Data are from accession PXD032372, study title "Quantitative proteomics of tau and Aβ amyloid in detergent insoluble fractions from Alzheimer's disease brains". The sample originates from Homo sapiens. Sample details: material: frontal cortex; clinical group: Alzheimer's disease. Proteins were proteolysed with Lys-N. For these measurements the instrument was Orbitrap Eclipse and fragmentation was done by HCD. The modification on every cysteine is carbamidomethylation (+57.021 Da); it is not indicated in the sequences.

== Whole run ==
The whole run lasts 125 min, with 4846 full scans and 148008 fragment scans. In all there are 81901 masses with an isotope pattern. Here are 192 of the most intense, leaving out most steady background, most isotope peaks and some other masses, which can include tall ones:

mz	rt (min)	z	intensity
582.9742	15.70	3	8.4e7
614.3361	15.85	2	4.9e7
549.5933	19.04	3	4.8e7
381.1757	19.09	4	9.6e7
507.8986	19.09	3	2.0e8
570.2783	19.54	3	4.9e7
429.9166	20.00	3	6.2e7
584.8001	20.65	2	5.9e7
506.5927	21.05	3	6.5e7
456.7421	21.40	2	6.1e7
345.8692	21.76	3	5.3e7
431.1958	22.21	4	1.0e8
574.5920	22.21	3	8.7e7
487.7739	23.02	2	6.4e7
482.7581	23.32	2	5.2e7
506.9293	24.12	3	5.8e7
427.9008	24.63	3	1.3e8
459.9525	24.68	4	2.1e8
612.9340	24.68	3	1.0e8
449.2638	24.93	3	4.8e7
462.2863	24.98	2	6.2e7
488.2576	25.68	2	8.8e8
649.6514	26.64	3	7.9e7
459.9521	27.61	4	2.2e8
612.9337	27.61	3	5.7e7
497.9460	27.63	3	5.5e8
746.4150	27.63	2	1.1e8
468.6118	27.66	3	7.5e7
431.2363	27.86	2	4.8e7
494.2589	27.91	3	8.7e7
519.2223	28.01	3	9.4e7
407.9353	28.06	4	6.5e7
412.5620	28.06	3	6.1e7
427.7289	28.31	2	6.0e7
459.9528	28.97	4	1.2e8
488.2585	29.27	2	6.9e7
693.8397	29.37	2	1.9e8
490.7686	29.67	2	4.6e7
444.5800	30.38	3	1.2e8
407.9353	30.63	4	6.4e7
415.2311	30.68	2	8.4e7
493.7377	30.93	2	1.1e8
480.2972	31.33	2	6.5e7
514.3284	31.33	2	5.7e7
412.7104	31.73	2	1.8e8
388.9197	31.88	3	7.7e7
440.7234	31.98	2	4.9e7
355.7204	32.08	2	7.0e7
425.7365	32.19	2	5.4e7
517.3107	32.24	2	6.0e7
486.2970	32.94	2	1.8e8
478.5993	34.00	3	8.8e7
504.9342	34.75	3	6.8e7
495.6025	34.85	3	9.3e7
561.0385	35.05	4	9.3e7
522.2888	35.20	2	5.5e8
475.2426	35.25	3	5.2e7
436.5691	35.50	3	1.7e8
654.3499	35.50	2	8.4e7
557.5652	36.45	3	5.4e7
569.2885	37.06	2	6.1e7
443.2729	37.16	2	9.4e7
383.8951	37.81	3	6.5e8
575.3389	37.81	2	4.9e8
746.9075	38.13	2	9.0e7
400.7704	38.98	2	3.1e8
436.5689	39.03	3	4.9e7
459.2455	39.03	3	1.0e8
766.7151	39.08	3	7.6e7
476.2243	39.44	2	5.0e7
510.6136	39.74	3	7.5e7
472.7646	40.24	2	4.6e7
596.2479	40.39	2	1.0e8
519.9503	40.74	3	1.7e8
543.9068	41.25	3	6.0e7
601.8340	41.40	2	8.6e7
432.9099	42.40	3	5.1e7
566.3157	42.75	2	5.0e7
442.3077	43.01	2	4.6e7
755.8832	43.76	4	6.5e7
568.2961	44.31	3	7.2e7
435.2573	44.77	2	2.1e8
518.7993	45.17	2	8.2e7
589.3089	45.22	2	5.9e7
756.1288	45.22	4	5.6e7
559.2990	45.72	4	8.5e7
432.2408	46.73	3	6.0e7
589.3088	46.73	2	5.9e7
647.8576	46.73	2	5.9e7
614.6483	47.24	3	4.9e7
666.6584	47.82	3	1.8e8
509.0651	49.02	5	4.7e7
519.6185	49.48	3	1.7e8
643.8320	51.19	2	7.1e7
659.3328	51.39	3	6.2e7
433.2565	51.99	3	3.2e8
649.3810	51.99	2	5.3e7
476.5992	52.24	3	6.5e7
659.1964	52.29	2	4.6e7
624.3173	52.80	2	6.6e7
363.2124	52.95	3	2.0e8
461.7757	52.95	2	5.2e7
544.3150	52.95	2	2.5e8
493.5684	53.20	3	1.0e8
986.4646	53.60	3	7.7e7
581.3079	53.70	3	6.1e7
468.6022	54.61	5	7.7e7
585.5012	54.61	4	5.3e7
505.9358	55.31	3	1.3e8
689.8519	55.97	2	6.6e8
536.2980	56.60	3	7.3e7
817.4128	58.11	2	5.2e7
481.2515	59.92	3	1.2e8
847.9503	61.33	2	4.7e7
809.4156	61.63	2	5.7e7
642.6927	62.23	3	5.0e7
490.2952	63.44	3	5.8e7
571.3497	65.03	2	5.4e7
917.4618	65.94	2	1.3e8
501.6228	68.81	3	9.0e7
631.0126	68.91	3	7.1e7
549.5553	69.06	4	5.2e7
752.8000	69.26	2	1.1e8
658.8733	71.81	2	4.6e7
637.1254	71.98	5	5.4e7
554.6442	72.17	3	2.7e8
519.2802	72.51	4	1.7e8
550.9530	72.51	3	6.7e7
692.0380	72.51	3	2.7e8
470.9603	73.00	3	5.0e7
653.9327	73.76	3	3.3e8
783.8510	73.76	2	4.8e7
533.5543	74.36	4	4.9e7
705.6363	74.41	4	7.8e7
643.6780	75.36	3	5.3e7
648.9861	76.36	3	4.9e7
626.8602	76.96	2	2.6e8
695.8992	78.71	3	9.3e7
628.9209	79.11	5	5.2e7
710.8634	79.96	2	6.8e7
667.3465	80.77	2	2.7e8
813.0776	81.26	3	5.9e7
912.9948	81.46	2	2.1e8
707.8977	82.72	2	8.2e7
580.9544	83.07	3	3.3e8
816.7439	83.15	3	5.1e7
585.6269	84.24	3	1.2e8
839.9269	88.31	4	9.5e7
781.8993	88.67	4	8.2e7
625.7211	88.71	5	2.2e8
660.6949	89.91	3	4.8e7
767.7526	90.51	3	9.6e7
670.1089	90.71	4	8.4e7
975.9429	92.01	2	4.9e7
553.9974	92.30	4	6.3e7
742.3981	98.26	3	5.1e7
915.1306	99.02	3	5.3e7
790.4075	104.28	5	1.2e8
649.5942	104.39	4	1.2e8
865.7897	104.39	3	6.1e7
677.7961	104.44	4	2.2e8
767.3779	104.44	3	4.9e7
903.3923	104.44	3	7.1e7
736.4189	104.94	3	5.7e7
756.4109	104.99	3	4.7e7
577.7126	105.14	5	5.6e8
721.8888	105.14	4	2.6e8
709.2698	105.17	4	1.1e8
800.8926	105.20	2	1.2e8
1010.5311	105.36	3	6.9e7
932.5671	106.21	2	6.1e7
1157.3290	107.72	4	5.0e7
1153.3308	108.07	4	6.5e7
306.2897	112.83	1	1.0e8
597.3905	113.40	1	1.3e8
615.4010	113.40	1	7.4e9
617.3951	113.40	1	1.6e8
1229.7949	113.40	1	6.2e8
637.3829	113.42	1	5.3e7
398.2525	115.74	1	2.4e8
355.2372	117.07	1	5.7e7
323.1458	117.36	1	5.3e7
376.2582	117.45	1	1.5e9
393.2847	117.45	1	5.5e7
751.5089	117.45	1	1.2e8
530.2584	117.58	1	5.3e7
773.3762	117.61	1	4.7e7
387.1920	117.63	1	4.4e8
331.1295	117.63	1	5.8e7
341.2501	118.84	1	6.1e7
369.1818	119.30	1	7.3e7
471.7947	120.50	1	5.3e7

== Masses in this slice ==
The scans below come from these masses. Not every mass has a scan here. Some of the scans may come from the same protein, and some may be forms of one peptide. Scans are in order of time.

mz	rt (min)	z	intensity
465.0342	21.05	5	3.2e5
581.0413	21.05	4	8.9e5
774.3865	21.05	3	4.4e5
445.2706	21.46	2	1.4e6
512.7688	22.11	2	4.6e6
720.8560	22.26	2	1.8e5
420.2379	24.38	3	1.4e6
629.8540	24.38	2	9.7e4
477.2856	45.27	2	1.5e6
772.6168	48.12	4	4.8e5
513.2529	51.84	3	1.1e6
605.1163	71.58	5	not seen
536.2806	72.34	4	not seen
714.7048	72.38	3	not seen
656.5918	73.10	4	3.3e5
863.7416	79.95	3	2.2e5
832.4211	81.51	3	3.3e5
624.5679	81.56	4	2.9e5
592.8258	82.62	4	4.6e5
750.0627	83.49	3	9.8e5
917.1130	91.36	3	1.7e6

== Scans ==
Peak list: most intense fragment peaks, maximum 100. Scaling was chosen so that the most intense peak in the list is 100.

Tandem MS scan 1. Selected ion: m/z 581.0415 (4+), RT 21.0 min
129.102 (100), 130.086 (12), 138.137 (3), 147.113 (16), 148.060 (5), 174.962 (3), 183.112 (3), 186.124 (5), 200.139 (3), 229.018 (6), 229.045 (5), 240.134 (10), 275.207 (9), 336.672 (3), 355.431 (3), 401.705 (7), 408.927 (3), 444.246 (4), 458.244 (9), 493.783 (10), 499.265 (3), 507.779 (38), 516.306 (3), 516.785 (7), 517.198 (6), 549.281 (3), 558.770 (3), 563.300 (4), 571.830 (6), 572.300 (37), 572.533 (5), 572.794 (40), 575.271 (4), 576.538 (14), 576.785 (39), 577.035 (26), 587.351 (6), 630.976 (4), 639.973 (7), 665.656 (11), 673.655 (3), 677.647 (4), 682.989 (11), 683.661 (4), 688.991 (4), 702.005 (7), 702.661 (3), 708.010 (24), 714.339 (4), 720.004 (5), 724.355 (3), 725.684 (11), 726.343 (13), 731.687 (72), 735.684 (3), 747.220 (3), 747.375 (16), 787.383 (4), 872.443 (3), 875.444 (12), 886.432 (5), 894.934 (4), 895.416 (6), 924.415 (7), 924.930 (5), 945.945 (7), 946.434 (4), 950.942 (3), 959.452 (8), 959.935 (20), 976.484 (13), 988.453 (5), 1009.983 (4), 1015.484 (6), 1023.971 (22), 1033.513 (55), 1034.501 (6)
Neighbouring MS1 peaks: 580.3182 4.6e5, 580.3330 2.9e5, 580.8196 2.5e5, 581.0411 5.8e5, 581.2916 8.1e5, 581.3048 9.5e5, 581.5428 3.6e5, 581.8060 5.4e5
Annotated peaks: y1 +K 147.113, y2 +K 275.207, y17+++ 708.010, y18+++ +A 731.687, b2 +KA 200.139, b7 875.444, b13++ 787.383, b15++ +QS 894.934, b16++ +E 959.452, b16+++ 639.973, b17++ +E 1023.971, b17+++ 682.989, b18+++ +K 725.684, y1-H2O 129.102, y1-NH3 130.086, b2-NH3 183.112, b4-NH3 458.244, b16-NH3++ 950.942, p-H2O++++ 576.538, p-NH3++++ 576.785, p-NH3++++ M+1 577.035
Best hit: KAQFERDLQGRDEQSEEKK (90%)

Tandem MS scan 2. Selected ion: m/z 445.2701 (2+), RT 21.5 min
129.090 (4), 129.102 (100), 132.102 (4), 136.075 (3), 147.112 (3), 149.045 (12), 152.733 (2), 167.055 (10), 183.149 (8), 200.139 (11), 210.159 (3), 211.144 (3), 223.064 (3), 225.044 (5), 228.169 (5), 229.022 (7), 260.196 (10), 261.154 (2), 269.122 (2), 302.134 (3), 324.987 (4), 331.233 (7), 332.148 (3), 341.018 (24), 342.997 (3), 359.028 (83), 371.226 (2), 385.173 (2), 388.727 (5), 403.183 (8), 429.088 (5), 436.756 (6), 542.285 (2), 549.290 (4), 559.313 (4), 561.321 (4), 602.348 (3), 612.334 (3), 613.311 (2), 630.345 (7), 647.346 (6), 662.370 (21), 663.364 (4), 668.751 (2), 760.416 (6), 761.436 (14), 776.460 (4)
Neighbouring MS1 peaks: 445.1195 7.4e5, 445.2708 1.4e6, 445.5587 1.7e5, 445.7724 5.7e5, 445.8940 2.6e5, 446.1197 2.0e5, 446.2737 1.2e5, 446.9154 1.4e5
Annotated peaks: y1 +L 132.102, y2 +K 260.196, y3 +A 331.233, y5 +TE 561.321, y6 +T 662.370, y7 +V 761.436, b2 +KV 228.169, b5 +TTE 559.313, b6 +A 630.345, b2-H2O 210.159, b2-NH3 211.144, b5-NH3 542.285, b6-H2O 612.334, b6-NH3 613.311, a6 602.348, p-NH3++ 436.756, internal TEA 302.134, internal TTEA 403.183
Best hit: KVTTEAKL (99%)

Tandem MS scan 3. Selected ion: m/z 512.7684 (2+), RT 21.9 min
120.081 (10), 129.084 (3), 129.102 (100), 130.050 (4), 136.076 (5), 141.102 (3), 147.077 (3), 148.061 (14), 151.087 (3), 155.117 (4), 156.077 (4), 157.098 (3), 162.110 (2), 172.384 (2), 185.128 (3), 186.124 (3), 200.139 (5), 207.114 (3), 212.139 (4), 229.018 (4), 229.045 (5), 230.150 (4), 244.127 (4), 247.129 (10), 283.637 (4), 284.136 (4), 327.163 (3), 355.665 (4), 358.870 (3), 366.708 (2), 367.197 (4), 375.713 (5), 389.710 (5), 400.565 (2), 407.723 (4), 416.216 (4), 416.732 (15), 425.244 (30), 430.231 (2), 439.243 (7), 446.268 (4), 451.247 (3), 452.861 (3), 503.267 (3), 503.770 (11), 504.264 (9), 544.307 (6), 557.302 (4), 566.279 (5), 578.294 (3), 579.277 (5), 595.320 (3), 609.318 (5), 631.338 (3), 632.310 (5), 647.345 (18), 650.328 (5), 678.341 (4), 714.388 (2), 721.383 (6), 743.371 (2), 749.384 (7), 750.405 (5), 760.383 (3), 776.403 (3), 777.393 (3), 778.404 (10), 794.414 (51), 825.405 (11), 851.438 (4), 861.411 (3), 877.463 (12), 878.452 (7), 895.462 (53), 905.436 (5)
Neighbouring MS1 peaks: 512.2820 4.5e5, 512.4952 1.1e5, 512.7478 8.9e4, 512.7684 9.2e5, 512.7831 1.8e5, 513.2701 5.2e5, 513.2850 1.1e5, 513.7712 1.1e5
Annotated peaks: y1 +E 148.061, y2 +V 247.129, y5 +KSF 609.318, y7 +TD 825.405, b2 +KA 200.139, b4 +TD 416.216, b5 +K 544.307, b6 +S 631.338, b7 +F 778.404, b7++ 389.710, b8 +V 877.463, b8++ 439.243, y1-H2O 130.050, b8-H2O++ 430.231, p-H2O++ 503.770, p-NH3++ 504.264, imm. F 120.081
Best hit: KATDKSFVE (99%)

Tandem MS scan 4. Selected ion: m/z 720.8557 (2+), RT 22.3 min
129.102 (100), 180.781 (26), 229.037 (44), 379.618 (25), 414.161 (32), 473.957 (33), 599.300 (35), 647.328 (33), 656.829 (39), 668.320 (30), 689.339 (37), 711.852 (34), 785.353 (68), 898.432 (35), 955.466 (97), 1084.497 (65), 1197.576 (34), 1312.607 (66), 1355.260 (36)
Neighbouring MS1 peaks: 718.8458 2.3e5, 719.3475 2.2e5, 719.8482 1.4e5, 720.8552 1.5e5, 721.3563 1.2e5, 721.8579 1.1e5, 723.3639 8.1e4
Annotated peaks: y3 +HEE 414.161, y6 +SQR 785.353, y7 +L 898.432, y8 +G 955.466, y9 +E 1084.497, y10 +L 1197.576, y10++ 599.300, y11 +D 1312.607, b11++ 647.328, p-H2O++ 711.852
Best hit: KDLEGLSQRHEE (99%)

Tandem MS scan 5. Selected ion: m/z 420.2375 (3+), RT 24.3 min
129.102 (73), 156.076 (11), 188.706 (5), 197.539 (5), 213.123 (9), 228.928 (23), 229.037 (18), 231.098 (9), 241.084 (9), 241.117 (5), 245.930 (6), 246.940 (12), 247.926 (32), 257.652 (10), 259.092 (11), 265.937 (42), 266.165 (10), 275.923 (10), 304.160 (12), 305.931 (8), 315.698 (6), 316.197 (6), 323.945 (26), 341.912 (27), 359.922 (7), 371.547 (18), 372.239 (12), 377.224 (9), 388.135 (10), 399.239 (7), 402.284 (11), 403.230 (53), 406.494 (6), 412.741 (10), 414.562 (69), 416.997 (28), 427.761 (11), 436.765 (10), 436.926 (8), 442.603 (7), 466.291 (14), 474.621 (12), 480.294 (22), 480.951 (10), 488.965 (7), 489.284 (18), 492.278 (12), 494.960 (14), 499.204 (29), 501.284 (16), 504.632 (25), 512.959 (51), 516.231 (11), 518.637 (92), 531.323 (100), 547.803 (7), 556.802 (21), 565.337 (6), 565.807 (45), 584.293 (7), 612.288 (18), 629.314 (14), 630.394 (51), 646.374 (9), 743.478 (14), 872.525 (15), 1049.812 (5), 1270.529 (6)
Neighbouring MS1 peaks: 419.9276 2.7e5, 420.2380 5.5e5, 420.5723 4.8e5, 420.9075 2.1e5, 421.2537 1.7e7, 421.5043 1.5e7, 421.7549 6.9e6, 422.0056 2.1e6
Annotated peaks: y2 +RE 304.160, y3 +V 403.230, y4 +K 531.323, y4++ 266.165, y5 +V 630.394, y5++ 315.698, y6 +L 743.478, y6++ 372.239, y7 +E 872.525, y7++ 436.765, y8++ +E 501.284, y9++ +E 565.807, b4 516.231, b5 +L 629.314, y4-NH3++ 257.652, y7-H2O++ 427.761, y8-H2O++ 492.278, y9-H2O++ 556.802, b2-NH3 241.117, b4-NH3 499.204, b5-NH3 612.288, p-NH3+++ 414.562, internal EE-CO 231.098, internal EE-H2O 241.084, internal EE 259.092, internal EEE 388.135
Best hit: KEEELVKVRE (99%)

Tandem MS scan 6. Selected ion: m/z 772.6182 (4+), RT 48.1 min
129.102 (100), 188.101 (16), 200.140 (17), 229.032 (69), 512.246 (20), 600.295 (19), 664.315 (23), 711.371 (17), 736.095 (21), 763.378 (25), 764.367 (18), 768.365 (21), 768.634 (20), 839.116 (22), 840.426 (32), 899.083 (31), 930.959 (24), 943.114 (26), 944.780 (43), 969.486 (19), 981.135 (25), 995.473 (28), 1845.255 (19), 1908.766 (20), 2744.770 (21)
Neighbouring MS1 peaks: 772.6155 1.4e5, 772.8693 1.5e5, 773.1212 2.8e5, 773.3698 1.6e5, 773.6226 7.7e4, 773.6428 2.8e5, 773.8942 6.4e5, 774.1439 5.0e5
Annotated peaks: y4 512.246, y6 +AK 711.371, y7 +E 840.426, b5 600.295, b15++ 930.959, b16++ +E 995.473, b23+++ 943.114, p-NH3++++ 768.365
Best hit: KQVEDEKNSFREQLEEEEEAKHNLE (90%)

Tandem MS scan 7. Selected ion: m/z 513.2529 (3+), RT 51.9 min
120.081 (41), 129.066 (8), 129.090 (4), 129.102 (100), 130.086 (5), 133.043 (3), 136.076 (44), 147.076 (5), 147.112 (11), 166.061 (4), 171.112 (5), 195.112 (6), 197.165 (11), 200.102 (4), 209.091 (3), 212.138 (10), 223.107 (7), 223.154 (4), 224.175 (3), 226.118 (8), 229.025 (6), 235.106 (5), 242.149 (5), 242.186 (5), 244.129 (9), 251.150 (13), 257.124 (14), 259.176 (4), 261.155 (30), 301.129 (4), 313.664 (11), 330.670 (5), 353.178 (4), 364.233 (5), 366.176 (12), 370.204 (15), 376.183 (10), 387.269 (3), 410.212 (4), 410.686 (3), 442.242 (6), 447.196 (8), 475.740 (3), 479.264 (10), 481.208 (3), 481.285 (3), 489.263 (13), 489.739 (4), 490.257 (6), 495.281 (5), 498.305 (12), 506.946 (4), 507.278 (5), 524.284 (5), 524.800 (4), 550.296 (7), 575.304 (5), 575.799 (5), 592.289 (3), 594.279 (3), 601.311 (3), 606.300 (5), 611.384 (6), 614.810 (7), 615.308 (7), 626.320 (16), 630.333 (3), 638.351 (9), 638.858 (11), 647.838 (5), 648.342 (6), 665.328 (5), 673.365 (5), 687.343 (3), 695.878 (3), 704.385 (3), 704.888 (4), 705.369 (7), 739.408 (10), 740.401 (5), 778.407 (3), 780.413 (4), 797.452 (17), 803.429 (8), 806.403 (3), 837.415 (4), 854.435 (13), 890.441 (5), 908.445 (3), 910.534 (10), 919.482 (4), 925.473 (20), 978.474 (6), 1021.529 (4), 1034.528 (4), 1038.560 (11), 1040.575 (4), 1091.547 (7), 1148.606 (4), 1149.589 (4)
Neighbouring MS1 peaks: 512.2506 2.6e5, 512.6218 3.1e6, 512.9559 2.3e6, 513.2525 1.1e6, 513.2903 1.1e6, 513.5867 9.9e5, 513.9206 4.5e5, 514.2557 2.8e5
Annotated peaks: y2 +AG 147.076, y4 +HY 447.196, y6 +II 673.365, b2 +KD 244.129, b6 705.369, b6++ 353.178, b8 +CI 978.474, b8++ 489.739, b9 +I 1091.547, b10++ +H 614.810, y2-H2O 129.066, b2-H2O 226.118, b6-H2O 687.343, b10-NH3++ 606.300, imm. F 120.081, imm. C(cam) 133.043, imm. Y 136.076, b10++ M+1 615.308
Best hit: KDKADFCIIHYAG (99%)
Probably co-isolated: KLGAQLADLHLDNK, charge 3, m/z 512.62; its peaks: y1 147.112, b2 242.186, y2 261.155, y3 376.183, y4 489.263, b5 498.305, b6 611.384, y5 626.320, y6 739.408, b8 797.452, y7 854.435, b9 910.534, y8 925.473, y9 1038.560

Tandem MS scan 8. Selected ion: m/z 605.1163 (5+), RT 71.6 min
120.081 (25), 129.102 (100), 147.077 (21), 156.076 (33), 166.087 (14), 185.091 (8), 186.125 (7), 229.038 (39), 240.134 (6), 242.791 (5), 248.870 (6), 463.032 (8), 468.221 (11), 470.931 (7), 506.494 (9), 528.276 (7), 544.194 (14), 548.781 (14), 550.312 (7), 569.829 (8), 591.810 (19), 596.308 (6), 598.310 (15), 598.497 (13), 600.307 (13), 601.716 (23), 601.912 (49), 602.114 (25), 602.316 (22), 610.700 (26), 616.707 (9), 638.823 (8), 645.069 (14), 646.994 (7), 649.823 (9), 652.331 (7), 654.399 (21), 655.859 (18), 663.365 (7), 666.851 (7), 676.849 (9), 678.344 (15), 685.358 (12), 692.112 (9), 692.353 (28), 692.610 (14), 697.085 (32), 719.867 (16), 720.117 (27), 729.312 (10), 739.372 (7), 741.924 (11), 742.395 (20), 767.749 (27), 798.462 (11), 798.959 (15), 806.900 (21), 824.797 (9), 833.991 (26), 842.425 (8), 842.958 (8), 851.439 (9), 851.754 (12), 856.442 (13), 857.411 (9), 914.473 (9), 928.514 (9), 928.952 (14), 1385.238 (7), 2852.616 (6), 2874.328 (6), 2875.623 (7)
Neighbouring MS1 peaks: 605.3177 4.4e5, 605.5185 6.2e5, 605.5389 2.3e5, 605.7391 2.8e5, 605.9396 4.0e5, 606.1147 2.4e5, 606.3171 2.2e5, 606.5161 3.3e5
Annotated peaks: y1 +H 156.076, y5 544.194, y7 +GK 729.312, y11++ 591.810, y12++ +K 655.859, b12++ 685.358, b14++ +NE 806.900, b15++ +V 856.442, b2-NH3 240.134, b2-H2O++ 120.081, b12-NH3++ 676.849, p-NH3^5 601.716, p-NH3^5 M+1 601.912, p-NH3^5 M+2 602.114, p-NH3^5 M+3 602.316
Best hit: KQTLENERGELANEVKVLLQGKGDSEH (90%)

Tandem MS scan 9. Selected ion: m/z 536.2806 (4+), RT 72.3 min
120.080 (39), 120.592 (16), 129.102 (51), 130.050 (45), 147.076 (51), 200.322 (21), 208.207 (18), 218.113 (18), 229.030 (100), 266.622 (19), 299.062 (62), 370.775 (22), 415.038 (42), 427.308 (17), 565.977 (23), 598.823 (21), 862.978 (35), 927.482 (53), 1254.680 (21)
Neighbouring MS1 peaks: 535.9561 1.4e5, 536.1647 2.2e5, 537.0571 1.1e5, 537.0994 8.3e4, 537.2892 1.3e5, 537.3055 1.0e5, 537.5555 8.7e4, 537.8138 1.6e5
Annotated peaks: y1 +Q 147.076, y2 +A 218.113, b2++ +KK 129.102, b16++ 927.482, y1-NH3 130.050
Best hit: KKEEELQAALARVEEEAAQ (90%)

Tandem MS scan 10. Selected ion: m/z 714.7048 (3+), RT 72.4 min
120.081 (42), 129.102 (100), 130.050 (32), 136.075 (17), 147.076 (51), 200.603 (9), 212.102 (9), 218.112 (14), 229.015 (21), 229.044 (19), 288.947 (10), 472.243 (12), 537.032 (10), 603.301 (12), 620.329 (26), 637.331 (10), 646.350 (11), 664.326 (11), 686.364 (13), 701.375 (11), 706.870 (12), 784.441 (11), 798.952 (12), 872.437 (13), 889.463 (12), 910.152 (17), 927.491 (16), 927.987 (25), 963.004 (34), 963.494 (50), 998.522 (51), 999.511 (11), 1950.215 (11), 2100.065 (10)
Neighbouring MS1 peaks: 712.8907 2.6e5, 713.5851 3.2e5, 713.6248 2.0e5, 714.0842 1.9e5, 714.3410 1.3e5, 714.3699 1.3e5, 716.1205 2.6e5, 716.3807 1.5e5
The same neutral mass as scan 9, in a different charge state and at about the same time. Shared peaks include that scan's b2++, b16++, y1 and y2.
Annotated peaks: y1 +Q 147.076, y2 +A 218.112, b2++ +KK 129.102, b16++ 927.491, b17++ +A 963.004, b18++ +A 998.522, y1-NH3 130.050, y12-H2O++ 620.329, b16++ M+1 927.987
Best hit: KKEEELQAALARVEEEAAQ (60%) / something else (40%)

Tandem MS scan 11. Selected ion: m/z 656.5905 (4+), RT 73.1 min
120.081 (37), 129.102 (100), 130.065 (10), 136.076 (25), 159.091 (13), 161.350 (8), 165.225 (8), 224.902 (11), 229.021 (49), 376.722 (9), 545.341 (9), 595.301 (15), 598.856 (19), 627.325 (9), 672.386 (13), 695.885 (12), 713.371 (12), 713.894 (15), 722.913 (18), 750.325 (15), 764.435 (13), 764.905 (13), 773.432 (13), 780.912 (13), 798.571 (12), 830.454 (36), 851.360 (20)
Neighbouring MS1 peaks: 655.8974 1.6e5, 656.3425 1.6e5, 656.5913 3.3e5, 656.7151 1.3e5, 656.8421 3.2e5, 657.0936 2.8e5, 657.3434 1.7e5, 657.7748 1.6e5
Annotated peaks: y7 851.360, b2++ +KK 129.102, b10++ 598.856, b11++ +F 672.386, b12++ +T 722.913, b13++ +T 773.432, b14++ +N 830.454, b13-H2O++ 764.435, imm. F 120.081
Best hit: KKLLEDRIAEFTTNLTEEEEKS (90%)

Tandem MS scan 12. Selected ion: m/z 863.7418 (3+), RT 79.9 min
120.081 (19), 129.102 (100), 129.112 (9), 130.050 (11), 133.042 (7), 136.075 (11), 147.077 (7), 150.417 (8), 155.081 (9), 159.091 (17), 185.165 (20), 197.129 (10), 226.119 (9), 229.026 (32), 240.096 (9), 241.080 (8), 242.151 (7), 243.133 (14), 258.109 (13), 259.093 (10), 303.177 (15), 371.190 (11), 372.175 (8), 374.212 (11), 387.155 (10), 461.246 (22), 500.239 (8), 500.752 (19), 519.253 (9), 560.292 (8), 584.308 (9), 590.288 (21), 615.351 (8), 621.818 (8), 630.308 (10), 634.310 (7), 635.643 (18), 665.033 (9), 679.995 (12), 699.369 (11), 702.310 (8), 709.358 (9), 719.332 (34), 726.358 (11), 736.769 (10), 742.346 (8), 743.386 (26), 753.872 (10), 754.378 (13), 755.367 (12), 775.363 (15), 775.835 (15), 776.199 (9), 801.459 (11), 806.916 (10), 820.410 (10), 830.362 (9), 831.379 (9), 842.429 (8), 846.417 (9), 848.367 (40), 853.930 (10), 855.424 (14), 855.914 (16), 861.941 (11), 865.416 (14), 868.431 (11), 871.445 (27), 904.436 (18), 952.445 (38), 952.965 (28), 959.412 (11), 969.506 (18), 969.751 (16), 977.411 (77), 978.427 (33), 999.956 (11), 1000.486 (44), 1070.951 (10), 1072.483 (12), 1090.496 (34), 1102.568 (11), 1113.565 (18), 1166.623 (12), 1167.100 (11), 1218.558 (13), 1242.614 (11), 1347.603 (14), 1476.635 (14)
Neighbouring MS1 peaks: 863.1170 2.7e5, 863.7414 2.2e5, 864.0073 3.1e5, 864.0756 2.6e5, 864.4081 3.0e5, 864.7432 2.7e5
Annotated peaks: y1 +Q 147.077, y2 +R 303.177, y3 +A 374.212, y4 +S 461.246, y5 +E 590.288, y6 +E 719.332, y7 +E 848.367, y8 +E 977.411, y9 +L 1090.496, y10 +Q 1218.558, y11 +E 1347.603, y12 +E 1476.635, b5 630.308, b6 +I 743.386, b7 +Q 871.445, b8 +E 1000.486, b8++ 500.752, b9 +L 1113.565, b10 +E 1242.614, b10++ 621.818, b13++ +EQL 806.916, y1-NH3 130.050, y6-NH3 702.310, y7-H2O 830.362, y8-H2O 959.412, y9-H2O 1072.483, b6-NH3 726.358, internal IQE 371.190, internal ELE 372.175, imm. R 129.112
Best hit: KMQQNIQELEEQLEEEESARQ (99%)

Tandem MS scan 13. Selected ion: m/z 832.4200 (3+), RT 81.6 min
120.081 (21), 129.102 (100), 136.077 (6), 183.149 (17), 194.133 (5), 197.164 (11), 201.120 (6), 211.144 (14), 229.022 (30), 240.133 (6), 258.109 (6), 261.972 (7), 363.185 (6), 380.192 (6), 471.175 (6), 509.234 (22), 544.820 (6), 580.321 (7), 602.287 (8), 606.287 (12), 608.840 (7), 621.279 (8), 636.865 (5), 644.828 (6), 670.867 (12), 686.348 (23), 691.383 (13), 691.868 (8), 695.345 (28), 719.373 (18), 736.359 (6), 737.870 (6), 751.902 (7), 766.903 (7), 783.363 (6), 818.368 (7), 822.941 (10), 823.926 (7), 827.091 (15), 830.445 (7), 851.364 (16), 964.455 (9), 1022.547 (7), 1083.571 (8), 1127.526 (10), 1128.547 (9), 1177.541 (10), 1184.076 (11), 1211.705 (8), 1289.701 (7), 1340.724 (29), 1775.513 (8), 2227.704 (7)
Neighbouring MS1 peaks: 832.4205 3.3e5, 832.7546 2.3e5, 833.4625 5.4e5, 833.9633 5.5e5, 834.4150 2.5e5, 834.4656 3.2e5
Annotated peaks: y3 +EKS 363.185, y5 +EE 621.279, y7 +TE 851.364, y8 +L 964.455, y19++ 1127.526, y20++ +L 1184.076, b14++ 822.941, imm. F 120.081
Best hit: KLLEDRIAEFTTNLTEEEEKS (90%)

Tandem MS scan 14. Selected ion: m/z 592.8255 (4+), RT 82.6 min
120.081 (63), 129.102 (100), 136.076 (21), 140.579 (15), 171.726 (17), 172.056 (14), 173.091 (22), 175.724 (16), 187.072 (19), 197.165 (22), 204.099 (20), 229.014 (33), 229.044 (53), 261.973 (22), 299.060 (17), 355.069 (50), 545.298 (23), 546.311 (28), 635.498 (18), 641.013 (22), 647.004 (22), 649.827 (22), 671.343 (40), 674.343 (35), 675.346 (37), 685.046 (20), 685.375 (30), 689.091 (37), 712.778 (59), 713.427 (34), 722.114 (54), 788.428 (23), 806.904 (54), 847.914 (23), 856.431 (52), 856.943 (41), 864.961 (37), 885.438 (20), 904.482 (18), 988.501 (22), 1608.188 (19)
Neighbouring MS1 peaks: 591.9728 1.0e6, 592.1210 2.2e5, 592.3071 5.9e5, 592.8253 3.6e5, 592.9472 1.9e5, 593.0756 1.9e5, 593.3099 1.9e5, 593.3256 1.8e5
Annotated peaks: y2 +QG 204.099, y13++ 685.375, b11++ 649.827, b14++ +ANE 806.904, b15++ +V 856.431, b17+++ +KV 647.004, y2-NH3 187.072, b2-H2O++ 120.081, b15-NH3++ 847.914
Best hit: KQTLENERGELANEVKVLLQG (90%)

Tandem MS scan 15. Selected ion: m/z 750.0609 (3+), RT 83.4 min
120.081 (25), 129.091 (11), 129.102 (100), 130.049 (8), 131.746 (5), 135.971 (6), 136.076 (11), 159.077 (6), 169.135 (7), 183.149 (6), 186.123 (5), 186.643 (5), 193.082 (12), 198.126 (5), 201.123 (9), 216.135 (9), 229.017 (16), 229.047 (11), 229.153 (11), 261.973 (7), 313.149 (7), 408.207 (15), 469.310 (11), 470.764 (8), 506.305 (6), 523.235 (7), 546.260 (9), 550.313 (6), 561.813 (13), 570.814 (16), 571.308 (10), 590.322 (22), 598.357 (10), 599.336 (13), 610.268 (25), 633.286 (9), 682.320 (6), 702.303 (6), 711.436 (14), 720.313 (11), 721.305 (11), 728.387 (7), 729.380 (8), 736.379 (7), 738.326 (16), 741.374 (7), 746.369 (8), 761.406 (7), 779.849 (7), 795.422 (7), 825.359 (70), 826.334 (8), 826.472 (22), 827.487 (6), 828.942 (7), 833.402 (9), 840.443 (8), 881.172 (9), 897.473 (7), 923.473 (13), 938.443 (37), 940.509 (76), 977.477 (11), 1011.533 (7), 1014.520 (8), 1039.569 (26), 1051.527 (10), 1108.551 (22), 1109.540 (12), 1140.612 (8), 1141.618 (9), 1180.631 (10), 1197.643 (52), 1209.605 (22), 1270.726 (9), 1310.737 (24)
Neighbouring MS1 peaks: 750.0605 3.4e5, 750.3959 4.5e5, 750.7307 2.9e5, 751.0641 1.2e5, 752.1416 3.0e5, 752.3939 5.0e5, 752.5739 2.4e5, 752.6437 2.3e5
Annotated peaks: y2 +SS 193.082, y4 +SK 408.207, y5 +D 523.235, y6 +S 610.268, y7 +Q 738.326, y8 +S 825.359, y9 +L 938.443, y10 +L 1051.527, y11 +G 1108.551, y12 +T 1209.605, b4 469.310, b5 +E 598.357, b6 +L 711.436, b7 +D 826.472, b8 +N 940.509, b8++ 470.764, b9 +V 1039.569, b10 +T 1140.612, b10++ 570.814, b11 +G 1197.643, b11++ 599.336, b12 +L 1310.737, y7-H2O 720.313, y7-NH3 721.305, y11-NH3++ 546.260, b8-NH3 923.473, b10-H2O++ 561.813, b11-NH3 1180.631, b11-H2O++ 590.322, internal TG 159.077, internal SK-H2O 198.126, internal VT 201.123, internal SK 216.135, b10 M+1 1141.618
Best hit: KLQVELDNVTGLLSQSDSKSS (99%)

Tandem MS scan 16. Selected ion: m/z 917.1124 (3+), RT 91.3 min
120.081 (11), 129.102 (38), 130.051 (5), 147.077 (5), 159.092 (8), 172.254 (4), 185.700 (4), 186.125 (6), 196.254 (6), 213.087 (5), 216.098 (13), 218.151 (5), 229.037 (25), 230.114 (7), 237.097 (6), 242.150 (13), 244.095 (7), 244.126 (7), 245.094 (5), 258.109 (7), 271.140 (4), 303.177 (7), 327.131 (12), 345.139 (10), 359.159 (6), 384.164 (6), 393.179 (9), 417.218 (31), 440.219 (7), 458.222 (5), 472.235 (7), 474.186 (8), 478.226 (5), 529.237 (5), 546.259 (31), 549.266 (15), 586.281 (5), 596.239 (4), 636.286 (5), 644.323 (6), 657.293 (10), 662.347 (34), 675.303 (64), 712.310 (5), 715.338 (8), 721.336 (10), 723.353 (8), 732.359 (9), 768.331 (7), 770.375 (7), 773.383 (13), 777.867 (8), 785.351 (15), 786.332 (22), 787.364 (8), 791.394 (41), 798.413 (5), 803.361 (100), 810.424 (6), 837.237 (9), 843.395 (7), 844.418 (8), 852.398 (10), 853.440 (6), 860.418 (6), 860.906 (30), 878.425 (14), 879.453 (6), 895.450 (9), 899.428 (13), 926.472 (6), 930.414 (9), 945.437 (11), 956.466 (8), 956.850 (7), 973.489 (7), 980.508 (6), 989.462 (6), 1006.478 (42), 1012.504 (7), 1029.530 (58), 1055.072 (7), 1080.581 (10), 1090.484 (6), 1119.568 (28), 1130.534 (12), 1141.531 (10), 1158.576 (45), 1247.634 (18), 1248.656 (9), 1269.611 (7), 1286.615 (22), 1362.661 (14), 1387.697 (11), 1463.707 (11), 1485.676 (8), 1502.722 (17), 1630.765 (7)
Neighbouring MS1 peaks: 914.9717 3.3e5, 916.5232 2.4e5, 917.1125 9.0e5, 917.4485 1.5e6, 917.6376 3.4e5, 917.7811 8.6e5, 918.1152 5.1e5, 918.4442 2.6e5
Annotated peaks: y1 +Q 147.077, y2 +R 303.177, y3 +N 417.218, y4 +E 546.259, y5 +E 675.303, y6 +Q 803.361, y8 +LL 1029.530, y9 +E 1158.576, y10 +Q 1286.615, y11 +T 1387.697, y12 +D 1502.722, y13 +Q 1630.765, b2 +KD 244.126, b4 +FS 478.226, b5 +A 549.266, b6 +L 662.347, b7 +E 791.394, b8 +S 878.425, b9 +Q 1006.478, b10 +L 1119.568, b11 +Q 1247.634, b12 +D 1362.661, b13 +T 1463.707, b13++ 732.359, b15++ +QE 860.906, y1-NH3 130.051, y4-NH3 529.237, y5-H2O 657.293, y6-H2O 785.351, y6-NH3 786.332, y6-H2O++ 393.179, y7-NH3 899.428, y8-NH3 1012.504, y9-NH3 1141.531, y10-NH3 1269.611, y12-NH3 1485.676, b7-H2O 773.383, b8-H2O 860.418, b9-NH3 989.462, b13-H2O++ 723.353, b14-H2O++ 787.364, b15-NH3++ 852.398, internal SQ 216.098, internal TQ 230.114, internal QL 242.150, internal QD 244.095, internal QE 258.109, internal ESQ-H2O 327.131, internal ESQ 345.139, internal TQE 359.159, internal LESQ 458.222, internal DTQE 474.186, imm. F 120.081
Best hit: KDFSALESQLQDTQELLQEENRQ (99%)

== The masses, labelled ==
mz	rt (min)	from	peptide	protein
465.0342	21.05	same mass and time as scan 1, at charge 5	KAQFERDLQGRDEQSEEKK	MYH9
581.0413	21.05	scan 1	KAQFERDLQGRDEQSEEKK	MYH9
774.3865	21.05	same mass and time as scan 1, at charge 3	KAQFERDLQGRDEQSEEKK	MYH9
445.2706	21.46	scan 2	KVTTEAKL	MYH9
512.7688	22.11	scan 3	KATDKSFVE	MYH9 (or a close relative)
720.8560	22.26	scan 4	KDLEGLSQRHEE	MYH9
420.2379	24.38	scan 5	KEEELVKVRE	MYH9
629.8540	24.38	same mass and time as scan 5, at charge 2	KEEELVKVRE	MYH9
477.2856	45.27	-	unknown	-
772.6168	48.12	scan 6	KQVEDEKNSFREQLEEEEEAKHNLE	MYH9
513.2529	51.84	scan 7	KDKADFCIIHYAG	MYH9 (or a close relative)
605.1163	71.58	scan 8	KQTLENERGELANEVKVLLQGKGDSEH	MYH9
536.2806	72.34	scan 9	KKEEELQAALARVEEEAAQ	MYH9
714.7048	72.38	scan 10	KKEEELQAALARVEEEAAQ (uncertain)	MYH9, if the peptide is right
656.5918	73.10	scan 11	KKLLEDRIAEFTTNLTEEEEKS	MYH9
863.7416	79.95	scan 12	KMQQNIQELEEQLEEEESARQ	MYH9
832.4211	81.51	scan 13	KLLEDRIAEFTTNLTEEEEKS	MYH9
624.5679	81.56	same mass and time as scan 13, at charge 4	KLLEDRIAEFTTNLTEEEEKS	MYH9
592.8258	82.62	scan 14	KQTLENERGELANEVKVLLQG	MYH9
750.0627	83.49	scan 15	KLQVELDNVTGLLSQSDSKSS	MYH9
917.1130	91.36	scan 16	KDFSALESQLQDTQELLQEENRQ	MYH9

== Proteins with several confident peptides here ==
- Scans 1, 2, 3, 4, 5, 6, 7, 8, 9, 11, 12, 13, 14, 15 and 16: 15 peptides of Myosin-9 (MYH9, P35579). These scans cover residues 536-544, 563-575, 850-859, 940-960, 966-973, 994-1015, 1080-1098, 1219-1245, 1277-1297, 1301-1323, 1332-1356, 1392-1403 and 1566-1584 of its 1960 residues. 2 of the peptides could also come from a close relative. Scan 10 may belong here too.